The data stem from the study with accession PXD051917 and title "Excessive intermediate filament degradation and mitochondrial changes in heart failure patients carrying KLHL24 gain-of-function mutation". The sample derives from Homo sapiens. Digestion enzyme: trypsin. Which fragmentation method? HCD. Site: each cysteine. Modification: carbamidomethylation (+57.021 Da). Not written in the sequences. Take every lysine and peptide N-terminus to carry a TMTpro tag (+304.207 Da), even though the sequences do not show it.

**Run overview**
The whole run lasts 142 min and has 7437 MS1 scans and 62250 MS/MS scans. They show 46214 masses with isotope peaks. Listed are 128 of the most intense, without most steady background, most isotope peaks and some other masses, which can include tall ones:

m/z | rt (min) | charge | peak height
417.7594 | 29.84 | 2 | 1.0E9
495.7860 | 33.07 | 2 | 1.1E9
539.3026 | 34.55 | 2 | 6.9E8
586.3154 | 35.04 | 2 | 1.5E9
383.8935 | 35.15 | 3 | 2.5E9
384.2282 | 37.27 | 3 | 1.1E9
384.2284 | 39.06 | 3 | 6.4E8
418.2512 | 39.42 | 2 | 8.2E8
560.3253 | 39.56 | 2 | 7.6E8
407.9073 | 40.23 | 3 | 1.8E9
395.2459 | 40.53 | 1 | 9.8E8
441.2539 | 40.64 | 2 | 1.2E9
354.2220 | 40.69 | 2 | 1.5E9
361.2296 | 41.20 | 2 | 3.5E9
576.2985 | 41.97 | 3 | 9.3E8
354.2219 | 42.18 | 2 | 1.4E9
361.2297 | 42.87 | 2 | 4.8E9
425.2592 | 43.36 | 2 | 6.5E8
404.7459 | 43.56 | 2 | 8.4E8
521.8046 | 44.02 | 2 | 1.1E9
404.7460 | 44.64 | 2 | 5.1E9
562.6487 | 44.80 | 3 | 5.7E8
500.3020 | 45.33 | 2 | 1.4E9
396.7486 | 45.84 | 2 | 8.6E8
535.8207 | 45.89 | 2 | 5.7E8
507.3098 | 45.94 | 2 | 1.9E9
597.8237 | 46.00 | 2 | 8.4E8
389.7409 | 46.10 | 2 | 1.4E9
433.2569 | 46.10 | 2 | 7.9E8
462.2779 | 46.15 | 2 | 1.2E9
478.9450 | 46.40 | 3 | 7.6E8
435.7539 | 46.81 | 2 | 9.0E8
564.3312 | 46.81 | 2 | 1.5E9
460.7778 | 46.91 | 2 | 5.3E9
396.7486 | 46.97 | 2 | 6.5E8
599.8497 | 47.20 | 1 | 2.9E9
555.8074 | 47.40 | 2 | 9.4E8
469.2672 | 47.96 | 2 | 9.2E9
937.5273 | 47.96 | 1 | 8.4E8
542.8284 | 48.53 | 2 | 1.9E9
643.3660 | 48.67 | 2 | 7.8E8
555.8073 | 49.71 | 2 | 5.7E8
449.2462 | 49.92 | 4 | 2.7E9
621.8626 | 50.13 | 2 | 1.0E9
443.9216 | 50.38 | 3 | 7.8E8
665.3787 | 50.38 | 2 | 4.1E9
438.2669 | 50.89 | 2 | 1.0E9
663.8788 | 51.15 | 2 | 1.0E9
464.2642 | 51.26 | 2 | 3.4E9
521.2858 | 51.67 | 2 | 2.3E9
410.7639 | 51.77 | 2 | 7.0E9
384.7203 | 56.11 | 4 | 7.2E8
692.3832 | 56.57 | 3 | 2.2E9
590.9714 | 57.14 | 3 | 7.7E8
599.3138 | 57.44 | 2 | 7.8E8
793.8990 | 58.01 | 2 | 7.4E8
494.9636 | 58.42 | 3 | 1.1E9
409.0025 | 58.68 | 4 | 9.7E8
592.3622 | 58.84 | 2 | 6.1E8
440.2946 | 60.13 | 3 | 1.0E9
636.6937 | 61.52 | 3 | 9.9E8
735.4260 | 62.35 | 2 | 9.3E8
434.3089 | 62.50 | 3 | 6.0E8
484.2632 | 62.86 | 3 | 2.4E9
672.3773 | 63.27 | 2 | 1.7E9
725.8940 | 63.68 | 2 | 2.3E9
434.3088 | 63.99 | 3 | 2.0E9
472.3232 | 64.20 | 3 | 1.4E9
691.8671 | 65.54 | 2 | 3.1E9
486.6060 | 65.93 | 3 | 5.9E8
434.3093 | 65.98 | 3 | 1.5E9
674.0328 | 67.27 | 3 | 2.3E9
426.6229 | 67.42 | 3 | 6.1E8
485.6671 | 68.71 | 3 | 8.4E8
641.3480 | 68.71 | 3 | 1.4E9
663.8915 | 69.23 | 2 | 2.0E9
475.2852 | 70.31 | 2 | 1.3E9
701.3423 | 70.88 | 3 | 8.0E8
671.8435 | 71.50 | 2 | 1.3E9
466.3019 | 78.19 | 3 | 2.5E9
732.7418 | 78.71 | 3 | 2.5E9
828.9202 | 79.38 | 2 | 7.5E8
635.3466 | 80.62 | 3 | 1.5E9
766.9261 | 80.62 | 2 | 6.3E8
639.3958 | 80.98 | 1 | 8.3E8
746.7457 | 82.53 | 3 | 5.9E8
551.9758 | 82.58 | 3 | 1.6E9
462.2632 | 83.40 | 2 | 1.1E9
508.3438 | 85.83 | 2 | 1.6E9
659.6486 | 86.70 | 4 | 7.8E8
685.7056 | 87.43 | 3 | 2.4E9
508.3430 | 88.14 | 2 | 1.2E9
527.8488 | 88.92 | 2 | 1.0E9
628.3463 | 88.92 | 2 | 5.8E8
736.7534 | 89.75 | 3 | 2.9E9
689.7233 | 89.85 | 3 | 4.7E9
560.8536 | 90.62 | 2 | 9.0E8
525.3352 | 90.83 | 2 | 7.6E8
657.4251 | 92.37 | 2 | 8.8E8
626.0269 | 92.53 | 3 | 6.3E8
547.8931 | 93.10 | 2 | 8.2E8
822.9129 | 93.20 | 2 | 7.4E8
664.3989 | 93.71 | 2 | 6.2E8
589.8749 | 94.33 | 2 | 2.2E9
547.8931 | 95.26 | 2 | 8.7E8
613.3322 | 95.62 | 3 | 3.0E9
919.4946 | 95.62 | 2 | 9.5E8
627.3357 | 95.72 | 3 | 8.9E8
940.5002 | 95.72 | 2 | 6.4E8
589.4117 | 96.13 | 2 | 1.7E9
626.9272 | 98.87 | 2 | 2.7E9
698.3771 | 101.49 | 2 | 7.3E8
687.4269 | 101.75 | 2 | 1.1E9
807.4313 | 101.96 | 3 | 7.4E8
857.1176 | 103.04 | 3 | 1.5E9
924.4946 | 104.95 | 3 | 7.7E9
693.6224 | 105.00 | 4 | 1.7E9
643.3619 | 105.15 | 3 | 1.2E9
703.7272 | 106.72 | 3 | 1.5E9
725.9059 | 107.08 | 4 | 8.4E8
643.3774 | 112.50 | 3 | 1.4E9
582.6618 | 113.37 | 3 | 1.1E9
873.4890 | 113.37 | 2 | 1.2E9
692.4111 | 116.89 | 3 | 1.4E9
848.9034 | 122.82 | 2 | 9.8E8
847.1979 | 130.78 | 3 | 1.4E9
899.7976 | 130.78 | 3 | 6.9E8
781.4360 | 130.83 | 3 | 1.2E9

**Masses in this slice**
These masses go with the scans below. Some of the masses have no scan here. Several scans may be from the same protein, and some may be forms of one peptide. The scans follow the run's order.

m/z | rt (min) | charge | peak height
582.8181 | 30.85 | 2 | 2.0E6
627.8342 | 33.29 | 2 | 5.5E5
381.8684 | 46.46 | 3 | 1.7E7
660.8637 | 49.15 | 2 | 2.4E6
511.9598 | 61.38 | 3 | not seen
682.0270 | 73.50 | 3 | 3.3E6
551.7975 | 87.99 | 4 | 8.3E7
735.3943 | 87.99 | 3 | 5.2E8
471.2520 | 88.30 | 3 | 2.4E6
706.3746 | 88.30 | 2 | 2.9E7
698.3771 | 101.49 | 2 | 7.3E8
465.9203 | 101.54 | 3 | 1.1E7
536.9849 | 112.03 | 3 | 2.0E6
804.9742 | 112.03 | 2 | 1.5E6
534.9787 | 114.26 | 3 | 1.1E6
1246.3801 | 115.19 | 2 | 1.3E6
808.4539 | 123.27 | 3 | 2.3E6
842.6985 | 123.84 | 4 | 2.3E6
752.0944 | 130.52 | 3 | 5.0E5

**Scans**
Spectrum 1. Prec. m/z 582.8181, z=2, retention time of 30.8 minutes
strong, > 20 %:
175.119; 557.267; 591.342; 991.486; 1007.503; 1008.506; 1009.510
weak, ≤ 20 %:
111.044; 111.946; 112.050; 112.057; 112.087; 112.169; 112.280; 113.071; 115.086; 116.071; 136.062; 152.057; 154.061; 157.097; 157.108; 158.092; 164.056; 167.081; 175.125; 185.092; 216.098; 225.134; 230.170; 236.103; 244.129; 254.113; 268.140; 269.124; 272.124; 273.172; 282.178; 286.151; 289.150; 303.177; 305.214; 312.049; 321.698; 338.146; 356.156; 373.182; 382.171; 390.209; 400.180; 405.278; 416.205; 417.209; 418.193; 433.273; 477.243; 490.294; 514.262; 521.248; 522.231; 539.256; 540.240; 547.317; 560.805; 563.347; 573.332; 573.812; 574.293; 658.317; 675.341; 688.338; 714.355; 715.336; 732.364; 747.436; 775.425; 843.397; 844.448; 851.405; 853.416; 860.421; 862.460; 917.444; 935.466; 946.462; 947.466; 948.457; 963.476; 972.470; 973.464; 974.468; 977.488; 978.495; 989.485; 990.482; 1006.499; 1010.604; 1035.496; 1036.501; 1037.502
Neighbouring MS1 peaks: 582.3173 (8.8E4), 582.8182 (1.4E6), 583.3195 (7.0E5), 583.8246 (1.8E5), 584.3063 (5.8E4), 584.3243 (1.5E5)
Fragment assignments: 175.12: y1; 591.34: b3; 557.27: y5-17; 574.29: y5; 732.36: y7; 433.27: b1; 490.29: b2; 563.35: a3; 158.09: y1-17; 286.15: y2-17; 305.21: tag ion; 112.09: Imm-R-17; 405.28: a1; 573.33: b3-18; 303.18: y2; 775.43: b5; 400.18: PSSQ internal; 373.18: y3-17; 390.21: y3; 715.34: y7-17; 254.11: PSS-18 internal; 675.34: y6; 844.45: b6-18; 573.81: prec-18^2; 272.12: PSS internal; 862.46: b6; 714.36: y7-18; 658.32: y6-17; 747.44: a5; 157.11: y1-18; 477.24: y4
Candidate: QGTPSSQR
Confidence: confident

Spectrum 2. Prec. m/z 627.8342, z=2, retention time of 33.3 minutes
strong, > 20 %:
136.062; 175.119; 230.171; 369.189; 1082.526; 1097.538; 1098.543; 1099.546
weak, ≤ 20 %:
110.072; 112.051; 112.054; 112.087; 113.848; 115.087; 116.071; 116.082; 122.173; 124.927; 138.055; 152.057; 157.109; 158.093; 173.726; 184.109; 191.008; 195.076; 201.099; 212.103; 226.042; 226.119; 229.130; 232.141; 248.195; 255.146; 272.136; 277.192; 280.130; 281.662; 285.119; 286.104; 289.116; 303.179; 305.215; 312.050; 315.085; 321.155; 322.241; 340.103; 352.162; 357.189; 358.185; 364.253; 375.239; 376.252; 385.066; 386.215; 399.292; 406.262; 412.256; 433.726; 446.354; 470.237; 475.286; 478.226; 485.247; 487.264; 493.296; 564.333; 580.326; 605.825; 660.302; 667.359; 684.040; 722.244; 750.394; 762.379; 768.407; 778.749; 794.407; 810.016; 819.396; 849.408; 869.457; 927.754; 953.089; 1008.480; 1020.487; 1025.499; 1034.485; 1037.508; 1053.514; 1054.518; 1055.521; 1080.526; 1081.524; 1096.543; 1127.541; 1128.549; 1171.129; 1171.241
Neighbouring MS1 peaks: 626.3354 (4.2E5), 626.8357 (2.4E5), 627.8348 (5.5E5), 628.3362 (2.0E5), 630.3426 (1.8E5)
Fragment assignments: 175.12: y1; 369.19: y3-17; 386.22: y3; 112.09: Imm-R-17; 272.14: y2-17; 158.09: y1-17; 768.41: b5; 750.39: b5-18; 667.36: b4; 869.46: b6; 406.26: b1; 849.41: y8; 487.26: y4; 580.33: b3; 493.30: b2; 762.38: y7; 470.24: y4-17; 305.22: tag ion; 475.29: b2-18; 157.11: y1-18
Candidate: TSSSTTPNR
Confidence: confident

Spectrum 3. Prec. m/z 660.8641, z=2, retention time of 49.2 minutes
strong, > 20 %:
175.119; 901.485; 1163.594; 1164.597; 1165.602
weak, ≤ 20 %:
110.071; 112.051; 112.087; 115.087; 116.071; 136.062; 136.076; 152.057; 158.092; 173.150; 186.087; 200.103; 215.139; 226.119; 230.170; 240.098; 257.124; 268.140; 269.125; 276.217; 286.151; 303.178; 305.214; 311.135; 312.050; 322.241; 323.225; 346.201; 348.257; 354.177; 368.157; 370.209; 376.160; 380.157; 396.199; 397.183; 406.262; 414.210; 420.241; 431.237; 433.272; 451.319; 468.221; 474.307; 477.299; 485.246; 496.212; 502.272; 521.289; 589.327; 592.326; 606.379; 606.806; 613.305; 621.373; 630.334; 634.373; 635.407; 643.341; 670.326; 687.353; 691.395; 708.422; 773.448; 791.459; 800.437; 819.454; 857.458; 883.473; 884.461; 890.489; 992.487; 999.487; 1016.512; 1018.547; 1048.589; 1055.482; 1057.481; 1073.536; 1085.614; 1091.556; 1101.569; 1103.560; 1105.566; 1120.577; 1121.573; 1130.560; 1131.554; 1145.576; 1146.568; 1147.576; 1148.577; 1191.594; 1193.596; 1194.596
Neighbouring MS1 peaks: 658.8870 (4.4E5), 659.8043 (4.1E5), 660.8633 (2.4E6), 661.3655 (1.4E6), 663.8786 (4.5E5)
Fragment assignments: 901.49: y8; 175.12: y1; 420.24: b1; 819.45: b5; 634.37: b3; 521.29: b2; 286.15: y2-17; 305.21: tag ion; 687.35: y6; 158.09: y1-17; 691.40: b4; 800.44: y7; 890.49: b6; 257.12: GQA internal; 112.09: Imm-R-17; 502.27: y4; 670.33: y6-17; 303.18: y2; 791.46: a5; 606.38: a3; 414.21: y3-17; 884.46: y8-17; 1018.55: b7; 431.24: y3; 485.25: y4-17; 630.33: y5; 613.31: y5-17; 883.47: y8-18; 370.21: LGQA internal
Candidate: DTLGQAQQR
Confidence: confident

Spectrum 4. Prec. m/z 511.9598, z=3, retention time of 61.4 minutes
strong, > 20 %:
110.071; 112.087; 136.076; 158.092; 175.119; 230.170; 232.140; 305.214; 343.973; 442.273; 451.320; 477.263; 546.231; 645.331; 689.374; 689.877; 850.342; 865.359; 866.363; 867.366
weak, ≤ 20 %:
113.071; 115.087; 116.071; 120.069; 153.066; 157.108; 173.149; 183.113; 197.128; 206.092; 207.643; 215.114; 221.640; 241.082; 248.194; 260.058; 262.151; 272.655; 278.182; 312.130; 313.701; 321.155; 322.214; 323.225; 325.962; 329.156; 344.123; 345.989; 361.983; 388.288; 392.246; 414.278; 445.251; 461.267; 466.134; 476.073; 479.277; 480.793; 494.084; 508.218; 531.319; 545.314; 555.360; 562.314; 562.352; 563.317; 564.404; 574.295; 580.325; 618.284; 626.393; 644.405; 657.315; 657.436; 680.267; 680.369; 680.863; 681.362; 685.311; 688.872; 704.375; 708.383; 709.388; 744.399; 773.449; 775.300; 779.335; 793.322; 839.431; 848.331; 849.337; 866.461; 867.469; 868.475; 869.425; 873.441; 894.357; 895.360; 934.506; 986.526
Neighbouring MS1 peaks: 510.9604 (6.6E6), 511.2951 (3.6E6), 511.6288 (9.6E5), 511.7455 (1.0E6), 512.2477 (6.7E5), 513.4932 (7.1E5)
Fragment assignments: 175.12: y1; 158.09: y1-17; 305.21: tag ion; 112.09: Imm-R-17; 232.14: y2; 645.33: y6; 545.31: b7^2; 744.40: y7; 392.25: b1; 445.25: y4; 531.32: b2-17; 873.44: y8; 986.53: y9; 574.30: y5; 773.45: b4-17; 329.16: y3-17; 644.41: b3-17; 215.11: y2-17; 157.11: y1-18; 480.79: b6^2; 322.21: b3-18^2
Candidate: SRLEVAEVNGR
Confidence: confident

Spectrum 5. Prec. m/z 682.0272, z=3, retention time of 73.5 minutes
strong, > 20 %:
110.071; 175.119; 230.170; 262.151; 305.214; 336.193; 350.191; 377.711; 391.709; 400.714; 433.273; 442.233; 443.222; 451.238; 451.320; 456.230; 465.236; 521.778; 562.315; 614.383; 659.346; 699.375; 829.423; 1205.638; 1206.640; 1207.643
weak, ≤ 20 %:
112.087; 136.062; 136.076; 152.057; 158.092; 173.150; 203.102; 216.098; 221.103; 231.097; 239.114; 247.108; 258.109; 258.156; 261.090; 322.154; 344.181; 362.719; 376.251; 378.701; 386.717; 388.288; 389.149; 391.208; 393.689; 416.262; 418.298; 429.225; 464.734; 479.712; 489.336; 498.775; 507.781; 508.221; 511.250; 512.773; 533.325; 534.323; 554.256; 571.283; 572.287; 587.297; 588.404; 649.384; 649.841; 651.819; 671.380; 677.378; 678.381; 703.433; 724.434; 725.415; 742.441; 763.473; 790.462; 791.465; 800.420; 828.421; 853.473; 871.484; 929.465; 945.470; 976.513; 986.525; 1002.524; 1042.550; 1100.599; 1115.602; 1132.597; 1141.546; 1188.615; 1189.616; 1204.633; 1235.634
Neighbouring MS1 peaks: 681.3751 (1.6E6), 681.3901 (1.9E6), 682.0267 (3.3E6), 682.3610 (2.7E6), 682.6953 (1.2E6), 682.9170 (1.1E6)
Fragment assignments: 465.24: b5^2; 110.07: Imm-H; 350.19: b3^2; 391.71: b4-18^2; 456.23: b5-18^2; 451.32: y1; 400.71: b4^2; 562.32: b2; 614.38: y2; 521.78: b6^2; 305.21: tag ion; 433.27: b1; 699.38: b3; 512.77: b6-18^2; 871.48: y4; 742.44: y3; 725.42: y3-17; 534.32: a2; 929.47: b5; 136.08: Imm-Y; 231.10: TE internal; 1002.52: y5; 1042.55: b6; 671.38: a3; 853.47: y4-18; 221.10: HT-18 internal; 800.42: b4; 344.18: TEL internal; 651.82: b8^2; 239.11: HT internal; 261.09: ME internal; 587.30: b7^2; 389.15: MEQ internal; 258.11: EQ internal; 724.43: y3-18; 1115.60: y6; 203.10: TE-28 internal
Candidate: QEHTELMEQYK
Confidence: confident
Looks chimeric with: LDGSLPPDSR (2+, m/z 680.87): 175.12: y1; 262.15: y2; 533.33: b2; 571.28: y5; 677.38: b4; 790.46: b5; 828.42: y8

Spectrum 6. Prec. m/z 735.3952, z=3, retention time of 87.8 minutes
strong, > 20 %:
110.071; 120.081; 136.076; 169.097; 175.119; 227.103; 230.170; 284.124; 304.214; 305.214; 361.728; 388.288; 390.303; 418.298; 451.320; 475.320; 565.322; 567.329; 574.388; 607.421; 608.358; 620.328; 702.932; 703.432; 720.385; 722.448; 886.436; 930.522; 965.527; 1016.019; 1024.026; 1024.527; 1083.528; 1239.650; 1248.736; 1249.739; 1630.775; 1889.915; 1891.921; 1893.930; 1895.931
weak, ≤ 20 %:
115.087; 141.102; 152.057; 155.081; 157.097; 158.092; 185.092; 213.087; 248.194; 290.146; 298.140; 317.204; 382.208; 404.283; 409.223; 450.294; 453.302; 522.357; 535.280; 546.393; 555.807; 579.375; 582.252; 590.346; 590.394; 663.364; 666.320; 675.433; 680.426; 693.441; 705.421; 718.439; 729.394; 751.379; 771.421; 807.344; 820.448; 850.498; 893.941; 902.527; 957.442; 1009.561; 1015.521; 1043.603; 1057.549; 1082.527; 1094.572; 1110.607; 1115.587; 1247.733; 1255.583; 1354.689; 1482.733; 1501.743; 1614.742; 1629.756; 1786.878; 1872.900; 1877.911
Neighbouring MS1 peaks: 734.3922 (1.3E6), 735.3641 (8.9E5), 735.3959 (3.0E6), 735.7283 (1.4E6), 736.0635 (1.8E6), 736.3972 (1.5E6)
Fragment assignments: 305.21: tag ion; 703.43: b4; 418.30: b1; 451.32: y1; 361.73: y3^2; 722.45: y3; 304.21: y2^2; 475.32: b2; 390.30: a1; 574.39: b3; 965.53: b6; 607.42: y2; 120.08: Imm-F; 1630.78: y11; 620.33: y8^2; 1239.65: y8; 1110.61: y7; 705.42: y3-17; 893.94: y13^2; 1501.74: y10; 1786.88: y13; 555.81: y7^2; 1354.69: y9; 850.50: b5; 590.39: y2-17; 546.39: a3; 1009.56: y6; 1482.73: b11; 675.43: a4; 1094.57: b7; 820.45: y4-17; 729.39: prec-18^3; 751.38: y10^2
Candidate: LGVEFDETTADDRK
Confidence: confident

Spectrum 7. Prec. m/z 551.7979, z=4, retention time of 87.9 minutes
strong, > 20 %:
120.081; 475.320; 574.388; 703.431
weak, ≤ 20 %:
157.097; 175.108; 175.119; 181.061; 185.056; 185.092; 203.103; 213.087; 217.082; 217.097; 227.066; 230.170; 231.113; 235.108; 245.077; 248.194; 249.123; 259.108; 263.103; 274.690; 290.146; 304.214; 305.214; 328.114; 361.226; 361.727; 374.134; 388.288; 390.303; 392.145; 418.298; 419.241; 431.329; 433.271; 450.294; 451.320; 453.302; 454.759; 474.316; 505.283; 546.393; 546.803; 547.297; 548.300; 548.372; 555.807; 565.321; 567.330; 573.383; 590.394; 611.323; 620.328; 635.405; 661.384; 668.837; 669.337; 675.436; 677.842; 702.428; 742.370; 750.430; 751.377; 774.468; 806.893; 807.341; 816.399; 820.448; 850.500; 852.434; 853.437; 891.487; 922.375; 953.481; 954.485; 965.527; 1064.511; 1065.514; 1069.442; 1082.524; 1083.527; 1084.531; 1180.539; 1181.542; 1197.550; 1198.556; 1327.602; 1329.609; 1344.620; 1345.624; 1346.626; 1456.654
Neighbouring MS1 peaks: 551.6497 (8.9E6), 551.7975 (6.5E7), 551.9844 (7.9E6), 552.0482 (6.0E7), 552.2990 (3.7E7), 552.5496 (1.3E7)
The same neutral mass as scan 6, in a different charge state and at about the same time. The peaks in common include scan 6's b5, b6, y1, y2^2, y3^2, y7^2, y8^2 and y10^2.
Fragment assignments: 120.08: Imm-F; 475.32: b2; 574.39: b3; 703.43: b4; 418.30: b1; 361.73: y3^2; 555.81: y7^2; 677.84: y9^2; 546.39: a3; 505.28: y6^2; 620.33: y8^2; 305.21: tag ion; 304.21: y2^2; 451.32: y1; 263.10: FD internal; 245.08: DE internal; 751.38: y10^2; 390.30: a1; 675.44: a4; 611.32: y8-18^2; 454.76: y5^2; 235.11: FD-28 internal; 217.08: DE-28 internal; 419.24: y4^2; 374.13: EFD-18 internal; 185.09: TT-18 internal; 669.34: y9-18^2 isotope; 965.53: b6; 668.84: y9-18^2; 157.10: GV internal; 820.45: y4-17; 392.15: EFD internal; 850.50: b5; 547.30: prec-18^4; 742.37: y10-18^2; 546.80: y7-18^2; 227.07: DE-18 internal; 590.39: y2-17; 806.89: y11-18^2; 203.10: TT internal; 891.49: y5-17; 175.11: TT-28 internal
Candidate: LGVEFDETTADDRK
Confidence: confident
Looks chimeric with: AGDLLEDSPK (3+, m/z 551.65): 433.27: b2; 548.30: b3; 548.37: y2; 635.41: y3; 661.38: b4; 750.43: y4; 774.47: b5

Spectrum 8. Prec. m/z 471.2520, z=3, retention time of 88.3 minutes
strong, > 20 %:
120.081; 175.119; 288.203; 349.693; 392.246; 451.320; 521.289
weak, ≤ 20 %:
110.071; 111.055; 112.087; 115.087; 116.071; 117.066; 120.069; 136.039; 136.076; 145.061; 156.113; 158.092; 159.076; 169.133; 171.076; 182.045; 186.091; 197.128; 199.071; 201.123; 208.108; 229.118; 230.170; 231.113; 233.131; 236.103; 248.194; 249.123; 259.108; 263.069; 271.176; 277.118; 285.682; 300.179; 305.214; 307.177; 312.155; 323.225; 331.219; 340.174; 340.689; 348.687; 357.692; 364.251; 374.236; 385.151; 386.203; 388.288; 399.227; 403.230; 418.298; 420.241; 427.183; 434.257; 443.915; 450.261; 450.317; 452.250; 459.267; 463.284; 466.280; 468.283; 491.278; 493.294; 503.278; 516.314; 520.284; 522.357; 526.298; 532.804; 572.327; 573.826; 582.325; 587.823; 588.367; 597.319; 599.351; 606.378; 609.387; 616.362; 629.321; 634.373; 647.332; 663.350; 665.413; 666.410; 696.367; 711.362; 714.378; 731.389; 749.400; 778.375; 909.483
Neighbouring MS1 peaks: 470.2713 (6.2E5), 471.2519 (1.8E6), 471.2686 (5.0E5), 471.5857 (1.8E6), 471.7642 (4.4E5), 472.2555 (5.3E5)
Fragment assignments: 288.20: y2; 521.29: b2; 175.12: y1; 392.25: b1; 749.40: b4; 403.23: y3; 714.38: y6-64; 493.29: a2; 305.21: tag ion; 516.31: y4; 599.35: y5-64; 634.37: b3; 201.12: LD-28 internal; 503.28: b2-18; 271.18: y2-17; 158.09: y1-17; 229.12: LD internal; 263.07: DM[+15.9949] internal; 386.20: y3-17; 606.38: a3; 364.25: a1; 663.35: y5; 778.38: y6; 731.39: b4-18; 616.36: b3-18; 112.09: Imm-R-17
Candidate: SELDM[+15.9949]LDIR
Confidence: confident

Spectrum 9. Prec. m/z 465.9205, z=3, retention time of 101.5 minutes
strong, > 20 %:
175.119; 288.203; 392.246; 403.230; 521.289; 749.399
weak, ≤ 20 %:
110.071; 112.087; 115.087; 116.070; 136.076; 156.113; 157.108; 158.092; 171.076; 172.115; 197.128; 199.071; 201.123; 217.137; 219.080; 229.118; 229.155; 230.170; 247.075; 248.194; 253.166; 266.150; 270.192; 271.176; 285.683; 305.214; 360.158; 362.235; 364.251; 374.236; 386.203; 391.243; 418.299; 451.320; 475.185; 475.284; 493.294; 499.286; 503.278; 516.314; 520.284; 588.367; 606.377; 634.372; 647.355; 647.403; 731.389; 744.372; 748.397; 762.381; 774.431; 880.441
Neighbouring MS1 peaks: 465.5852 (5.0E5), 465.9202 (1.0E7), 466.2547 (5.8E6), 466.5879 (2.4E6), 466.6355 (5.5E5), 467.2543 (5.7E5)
Against scan 8, the neutral mass is about 15.99 Da lighter. The peaks in common include that scan's b1, b2, b3, b4, y1, y2, y3 and y4. Moved by the same mass: scan 8's y5 to 647.36, y6 to 762.38.
Fragment assignments: 288.20: y2; 521.29: b2; 175.12: y1; 749.40: b4; 392.25: b1; 403.23: y3; 493.29: a2; 516.31: y4; 647.36: y5; 762.38: y6; 201.12: LD-28 internal; 219.08: DM-28 internal; 634.37: b3; 271.18: y2-17; 229.12: LD internal; 158.09: y1-17; 503.28: b2-18; 305.21: tag ion; 247.08: DM internal; 364.25: a1; 360.16: LDM internal; 386.20: y3-17; 606.38: a3; 731.39: b4-18; 112.09: Imm-R-17; 880.44: b5; 744.37: y6-18; 475.19: DMLD internal; 157.11: y1-18; 499.29: y4-17; 270.19: y2-18
Candidate: SELDMLDIR
Confidence: confident

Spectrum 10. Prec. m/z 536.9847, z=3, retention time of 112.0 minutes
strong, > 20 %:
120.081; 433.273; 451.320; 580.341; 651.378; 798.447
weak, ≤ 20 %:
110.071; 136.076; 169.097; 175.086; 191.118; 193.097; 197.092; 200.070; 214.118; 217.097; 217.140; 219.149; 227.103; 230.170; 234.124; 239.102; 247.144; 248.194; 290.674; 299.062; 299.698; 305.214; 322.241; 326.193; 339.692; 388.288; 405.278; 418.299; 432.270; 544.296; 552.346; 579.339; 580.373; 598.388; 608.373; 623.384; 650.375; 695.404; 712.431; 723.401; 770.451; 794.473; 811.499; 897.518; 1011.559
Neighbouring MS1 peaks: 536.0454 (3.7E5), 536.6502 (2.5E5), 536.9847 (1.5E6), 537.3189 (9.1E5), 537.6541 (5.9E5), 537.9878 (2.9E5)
Fragment assignments: 120.08: Imm-F; 651.38: b3; 580.34: b2; 433.27: b1; 451.32: y1; 798.45: b4; 598.39: y2; 712.43: y3; 305.21: tag ion; 770.45: a4; 695.40: y3-17; 623.38: a3; 552.35: a2; 219.15: FV-28 internal; 405.28: a1; 214.12: VN internal; 794.47: y4-17; 299.70: y2^2; 897.52: b5; 247.14: FV internal; 580.37: y2-18; 811.50: y4; 1011.56: b6
Candidate: QFAFVNFK
Confidence: confident

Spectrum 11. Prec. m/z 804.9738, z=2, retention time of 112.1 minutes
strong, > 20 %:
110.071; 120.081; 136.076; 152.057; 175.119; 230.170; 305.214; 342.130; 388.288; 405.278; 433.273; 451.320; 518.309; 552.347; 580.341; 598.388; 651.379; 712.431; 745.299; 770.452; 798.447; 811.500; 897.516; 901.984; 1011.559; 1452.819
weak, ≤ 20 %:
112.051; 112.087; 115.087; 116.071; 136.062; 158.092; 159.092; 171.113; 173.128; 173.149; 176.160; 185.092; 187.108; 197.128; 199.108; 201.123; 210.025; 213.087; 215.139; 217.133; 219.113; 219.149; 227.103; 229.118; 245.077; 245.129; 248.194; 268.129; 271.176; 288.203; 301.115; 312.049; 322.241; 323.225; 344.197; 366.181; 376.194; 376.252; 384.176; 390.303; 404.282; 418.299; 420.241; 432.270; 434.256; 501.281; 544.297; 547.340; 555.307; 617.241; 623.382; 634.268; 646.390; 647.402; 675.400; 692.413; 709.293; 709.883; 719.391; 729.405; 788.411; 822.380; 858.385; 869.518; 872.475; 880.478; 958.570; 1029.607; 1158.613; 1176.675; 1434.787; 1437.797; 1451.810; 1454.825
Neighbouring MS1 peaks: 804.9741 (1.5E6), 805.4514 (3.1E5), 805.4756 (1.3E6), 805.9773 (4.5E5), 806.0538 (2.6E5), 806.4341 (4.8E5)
The same neutral mass as scan 10, at another charge and at about the same time. Recurring here: that scan's b3, b4, b5, b6, y1, y2, y3 and y4.
Fragment assignments: 433.27: b1; 651.38: b3; 798.45: b4; 451.32: y1; 305.21: tag ion; 580.34: b2; 712.43: y3; 120.08: Imm-F; 897.52: b5; 598.39: y2; 405.28: a1; 770.45: a4; 1011.56: b6; 552.35: a2; 811.50: y4; 623.38: a3; 958.57: y5; 1176.68: y7; 1029.61: y6; 869.52: a5; 366.18: FAF internal
Candidate: QFAFVNFK
Confidence: confident

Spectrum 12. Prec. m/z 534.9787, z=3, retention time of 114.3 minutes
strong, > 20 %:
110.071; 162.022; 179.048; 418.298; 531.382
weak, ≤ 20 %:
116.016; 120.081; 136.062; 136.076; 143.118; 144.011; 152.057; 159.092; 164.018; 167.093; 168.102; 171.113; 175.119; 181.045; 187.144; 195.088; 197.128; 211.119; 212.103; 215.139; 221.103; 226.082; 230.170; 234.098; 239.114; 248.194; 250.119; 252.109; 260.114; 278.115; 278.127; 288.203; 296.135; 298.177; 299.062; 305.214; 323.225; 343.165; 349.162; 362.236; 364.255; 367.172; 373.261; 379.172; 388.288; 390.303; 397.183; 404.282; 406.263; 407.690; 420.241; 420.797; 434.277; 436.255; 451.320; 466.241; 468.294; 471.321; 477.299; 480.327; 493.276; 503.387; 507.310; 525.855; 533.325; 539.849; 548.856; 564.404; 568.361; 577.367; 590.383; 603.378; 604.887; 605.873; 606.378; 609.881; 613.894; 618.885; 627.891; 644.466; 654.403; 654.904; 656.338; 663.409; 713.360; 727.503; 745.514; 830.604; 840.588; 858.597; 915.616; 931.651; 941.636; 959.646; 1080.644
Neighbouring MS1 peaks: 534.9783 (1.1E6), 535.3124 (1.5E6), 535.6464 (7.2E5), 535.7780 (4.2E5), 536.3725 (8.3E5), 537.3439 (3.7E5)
Fragment assignments: 179.05: y1; 110.07: Imm-H; 418.30: b1; 531.38: b2; 644.47: b3; 745.51: b4; 577.37: b8^2; 959.65: b6; 618.89: b9-18^2; 195.09: HG internal; 941.64: b6-18; 727.50: b4-18; 858.60: b5; 305.21: tag ion; 627.89: b9^2; 390.30: a1; 840.59: b5-18; 296.14: THG internal; 239.11: TH internal; 278.13: THG-18 internal; 548.86: b7^2; 539.85: b7-18^2; 367.17: HGTA internal; 143.12: AV-28 internal; 654.90: b10-18^2 isotope; 503.39: a2; 221.10: TH-18 internal; 568.36: b8-18^2; 211.12: TH-28 internal; 278.12: y2; 171.11: AV internal; 654.40: b10-18^2; 215.14: LT internal; 197.13: LT-18 internal; 167.09: HG-28 internal; 397.18: THGT internal; 663.41: b10^2; 931.65: a6; 830.60: a5; 187.14: LT-28 internal
Candidate: LILTLTHGTAVC
Confidence: confident

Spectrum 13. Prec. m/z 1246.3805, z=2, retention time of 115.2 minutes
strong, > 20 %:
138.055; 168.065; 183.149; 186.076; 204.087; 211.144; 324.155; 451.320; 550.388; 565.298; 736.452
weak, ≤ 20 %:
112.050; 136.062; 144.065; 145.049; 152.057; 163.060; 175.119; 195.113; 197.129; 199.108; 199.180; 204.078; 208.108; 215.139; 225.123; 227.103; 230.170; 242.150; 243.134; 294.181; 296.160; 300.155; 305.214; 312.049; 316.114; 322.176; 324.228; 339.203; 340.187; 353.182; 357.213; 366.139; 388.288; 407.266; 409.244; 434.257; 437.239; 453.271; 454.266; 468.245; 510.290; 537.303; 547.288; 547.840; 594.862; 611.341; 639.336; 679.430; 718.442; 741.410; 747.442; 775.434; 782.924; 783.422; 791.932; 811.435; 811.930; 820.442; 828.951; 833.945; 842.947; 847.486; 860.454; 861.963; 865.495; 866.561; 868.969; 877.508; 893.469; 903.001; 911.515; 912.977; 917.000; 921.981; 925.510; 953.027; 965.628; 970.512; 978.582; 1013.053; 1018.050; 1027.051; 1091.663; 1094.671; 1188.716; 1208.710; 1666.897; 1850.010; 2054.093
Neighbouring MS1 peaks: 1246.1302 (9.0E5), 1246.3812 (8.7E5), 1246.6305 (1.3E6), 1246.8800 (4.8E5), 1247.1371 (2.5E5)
Fragment assignments: -
Candidate: unidentified

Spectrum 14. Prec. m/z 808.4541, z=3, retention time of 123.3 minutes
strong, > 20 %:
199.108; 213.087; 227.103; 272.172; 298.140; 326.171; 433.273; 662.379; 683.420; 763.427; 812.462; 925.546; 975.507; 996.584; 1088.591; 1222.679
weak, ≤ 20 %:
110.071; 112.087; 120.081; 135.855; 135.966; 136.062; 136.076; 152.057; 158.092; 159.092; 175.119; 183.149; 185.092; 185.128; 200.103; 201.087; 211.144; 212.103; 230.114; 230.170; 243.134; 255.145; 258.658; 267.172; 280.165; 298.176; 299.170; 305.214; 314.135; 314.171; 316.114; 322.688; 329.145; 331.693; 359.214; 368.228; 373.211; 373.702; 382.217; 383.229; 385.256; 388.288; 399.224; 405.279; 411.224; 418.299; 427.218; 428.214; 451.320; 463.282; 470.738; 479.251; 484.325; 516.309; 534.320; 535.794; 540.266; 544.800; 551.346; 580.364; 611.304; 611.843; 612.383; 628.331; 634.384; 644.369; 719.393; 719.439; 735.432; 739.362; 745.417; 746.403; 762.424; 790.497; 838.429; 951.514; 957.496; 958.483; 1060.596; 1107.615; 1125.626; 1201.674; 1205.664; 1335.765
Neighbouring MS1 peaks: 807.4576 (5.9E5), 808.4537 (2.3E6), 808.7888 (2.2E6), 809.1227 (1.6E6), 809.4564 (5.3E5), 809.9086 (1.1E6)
Fragment assignments: 1222.68: y11; 763.43: b4; 975.51: b6; 213.09: PD internal; 662.38: b3; 227.10: PE internal; 298.14: PEA internal; 683.42: y6; 272.17: y2; 996.58: y9; 433.27: b1; 812.46: y7; 1088.59: b7; 326.17: PDL internal; 199.11: TP internal; 925.55: y8; 534.32: b2; 1201.67: b8; 175.12: y1; 1125.63: y10; 255.15: y2-17; 385.26: y3; 314.14: TPD internal; 745.42: b4-18; 612.38: y5; 540.27: PEALE internal; 411.22: LPEA internal; 735.43: a4; 305.21: tag ion; 484.33: y4; 634.38: a3; 644.37: b3-18; 1060.60: a7; 1335.77: y12; 185.09: PD-28 internal; 611.30: PEALEA internal; 314.17: EAL internal; 230.11: TQ internal; 516.31: b2-18; 183.15: LP-28 internal; 201.09: EA internal; 243.13: LE internal; 299.17: AQV internal; 405.28: a1; 611.84: y11^2; 200.10: AQ internal; 212.10: TQ-18 internal; 185.13: AL internal; 1107.62: y10-18; 958.48: b6-17; 428.21: TQTP internal; 211.14: LP internal; 746.40: b4-17; 158.09: y1-17; 329.15: EAQ internal; 427.22: TPDL internal; 368.23: y3-17; 957.50: b6-18; 112.09: Imm-R-17
Candidate: QTQTPDLLPEALEAQVLPR
Confidence: confident

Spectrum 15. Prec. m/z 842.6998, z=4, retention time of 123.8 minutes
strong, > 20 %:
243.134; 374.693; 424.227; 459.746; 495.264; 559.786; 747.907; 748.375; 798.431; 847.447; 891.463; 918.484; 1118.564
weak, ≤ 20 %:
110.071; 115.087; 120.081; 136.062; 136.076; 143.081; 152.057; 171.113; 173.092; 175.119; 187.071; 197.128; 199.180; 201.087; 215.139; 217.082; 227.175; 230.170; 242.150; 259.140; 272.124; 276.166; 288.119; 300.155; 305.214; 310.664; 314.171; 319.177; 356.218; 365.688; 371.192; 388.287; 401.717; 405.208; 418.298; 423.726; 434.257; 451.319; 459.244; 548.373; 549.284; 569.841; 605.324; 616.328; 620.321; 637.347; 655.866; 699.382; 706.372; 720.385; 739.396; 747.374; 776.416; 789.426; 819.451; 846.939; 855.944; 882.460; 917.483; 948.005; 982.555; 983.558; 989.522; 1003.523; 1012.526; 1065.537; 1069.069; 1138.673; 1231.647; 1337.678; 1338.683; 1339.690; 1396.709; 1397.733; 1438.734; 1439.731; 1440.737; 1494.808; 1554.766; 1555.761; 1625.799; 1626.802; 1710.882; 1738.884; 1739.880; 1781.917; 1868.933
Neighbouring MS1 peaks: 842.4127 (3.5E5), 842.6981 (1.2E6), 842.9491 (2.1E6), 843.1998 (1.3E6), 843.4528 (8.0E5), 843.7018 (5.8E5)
Fragment assignments: 748.38: b4; 847.45: b5; 747.91: y11^2; 798.43: y12^2; 1118.56: b8; 918.48: b6; 891.46: y14^2; 243.13: EI internal; 201.09: AE internal; 276.17: y2; 620.32: b3; 855.94: y13^2; 272.12: AAE internal; 549.28: b2; 989.52: b7; 569.84: y7^2; 948.01: y15^2; 1012.53: y16^2; 215.14: EI-28 internal; 1494.81: y11; 143.08: AA internal; 175.12: y1; 1069.07: y17^2; 356.22: EIL internal; 305.21: tag ion; 227.18: IL internal; 1231.65: b9; 314.17: AEI internal; 1003.52: y16-18^2; 115.09: AA-28 internal; 199.18: IL-28 internal; 171.11: VA internal; 1138.67: y7; 882.46: y14-18^2; 605.32: y5; 371.19: VAAE internal; 789.43: y12-18^2; 720.39: a4; 242.15: VAA internal; 434.26: b1; 706.37: y6; 819.45: a5; 300.16: IAD internal; 846.94: y13-18^2; 655.87: y9^2; 1781.92: y14; 1710.88: y13; 405.21: y3; 699.38: y10^2; 217.08: DT internal; 288.12: ADT internal; 173.09: AE-28 internal; 187.07: DA internal; 739.40: y11-17^2; 259.14: y2-17
Candidate: EDAQVAAEILEIADTPSGDKTSLETR
Confidence: confident

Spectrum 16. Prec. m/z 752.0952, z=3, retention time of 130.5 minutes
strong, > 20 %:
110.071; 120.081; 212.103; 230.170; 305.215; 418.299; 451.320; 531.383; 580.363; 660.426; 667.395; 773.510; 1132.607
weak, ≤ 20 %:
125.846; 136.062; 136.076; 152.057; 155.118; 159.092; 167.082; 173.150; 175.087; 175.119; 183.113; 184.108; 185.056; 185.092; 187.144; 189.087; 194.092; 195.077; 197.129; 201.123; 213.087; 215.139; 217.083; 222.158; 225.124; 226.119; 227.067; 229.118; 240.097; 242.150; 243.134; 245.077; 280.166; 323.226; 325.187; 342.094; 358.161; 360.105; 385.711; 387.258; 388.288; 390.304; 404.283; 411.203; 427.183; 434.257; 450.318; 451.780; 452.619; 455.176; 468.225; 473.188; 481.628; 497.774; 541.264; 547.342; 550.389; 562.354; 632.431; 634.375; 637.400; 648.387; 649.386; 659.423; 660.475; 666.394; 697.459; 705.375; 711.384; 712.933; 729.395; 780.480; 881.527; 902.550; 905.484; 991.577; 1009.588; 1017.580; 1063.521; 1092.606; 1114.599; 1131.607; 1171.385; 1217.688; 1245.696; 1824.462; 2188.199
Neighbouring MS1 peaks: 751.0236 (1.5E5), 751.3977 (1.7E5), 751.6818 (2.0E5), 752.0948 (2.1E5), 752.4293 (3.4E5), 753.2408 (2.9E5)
Fragment assignments: 1132.61: b7; 660.43: b3; 667.40: y3; 451.32: y1; 773.51: b4; 418.30: b1; 531.38: b2; 580.36: y2; 305.22: tag ion; 780.48: y4; 1245.70: b8; 902.55: b5; 201.12: IS internal; 881.53: y5; 1017.58: b6; 187.14: TI-28 internal; 342.09: EDD-18 internal; 243.13: LE internal; 390.30: a1; 473.19: LEDD internal; 197.13: TI-18 internal; 360.11: EDD internal; 358.16: LED internal; 632.43: a3; 1114.60: b7-18; 562.35: y2-18; 183.11: IS-18 internal; 215.14: TI internal; 242.15: IQ internal; 245.08: ED internal; 1009.59: y6; 225.12: LE-18 internal; 649.39: y3-18; 189.09: SE-28 internal; 227.07: ED-18 internal; 217.08: SE internal; 229.12: DI internal; 991.58: y6-18; 1217.69: a8
Candidate: ILELEDDIQTISEK
Confidence: confident

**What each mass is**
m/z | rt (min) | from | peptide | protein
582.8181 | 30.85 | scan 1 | QGTPSSQR | RBM7
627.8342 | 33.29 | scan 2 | TSSSTTPNR | CIZ1
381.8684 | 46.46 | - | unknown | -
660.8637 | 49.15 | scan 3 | DTLGQAQQR | CALCOCO1
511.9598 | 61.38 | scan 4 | SRLEVAEVNGR | CALCOCO1
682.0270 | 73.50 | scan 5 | QEHTELMEQYK | CALCOCO1
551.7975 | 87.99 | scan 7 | LGVEFDETTADDRK | FABP3
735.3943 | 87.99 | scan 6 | LGVEFDETTADDRK | FABP3
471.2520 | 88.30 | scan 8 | SELDM[+15.9949]LDIR | ANXA6
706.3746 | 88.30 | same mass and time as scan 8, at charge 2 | SELDM[+15.9949]LDIR | ANXA6
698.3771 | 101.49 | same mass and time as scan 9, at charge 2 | SELDMLDIR | ANXA6
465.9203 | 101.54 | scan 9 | SELDMLDIR | ANXA6
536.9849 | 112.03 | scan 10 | QFAFVNFK | RBM7
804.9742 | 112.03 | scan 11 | QFAFVNFK | RBM7
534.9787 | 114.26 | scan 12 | LILTLTHGTAVC | FABP3
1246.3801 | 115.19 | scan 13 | unknown | -
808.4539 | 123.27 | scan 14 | QTQTPDLLPEALEAQVLPR | CIZ1
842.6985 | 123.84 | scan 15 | EDAQVAAEILEIADTPSGDKTSLETR | ANXA6
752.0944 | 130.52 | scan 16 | ILELEDDIQTISEK | CALCOCO1

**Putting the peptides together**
- Scans 1, 10 and 11: 2 peptides of RNA-binding protein 7 (RBM7, Q9Y580). These scans cover residues 51-58 and 191-198 of its 266 residues.
- Scans 2 and 14: 2 peptides of Cip1-interacting zinc finger protein (CIZ1, Q9ULV3). These scans cover residues 187-195 and 292-310 of its 898 residues.
- Scans 3, 4, 5 and 16: 4 peptides of Calcium-binding and coiled-coil domain-containing protein 1 (CALCOCO1, Q9P1Z2). These scans cover residues 193-203, 230-243, 326-334 and 383-393 of its 691 residues.
- Scans 6, 7 and 12: 2 peptides of Fatty acid-binding protein, heart (FABP3, P05413). These scans cover residues 67-80 and 114-125 of its 133 residues.
- Scans 8, 9 and 15: 2 peptides of Annexin A6 (ANXA6, P08133). These scans cover residues 282-290 and 521-546 of its 673 residues.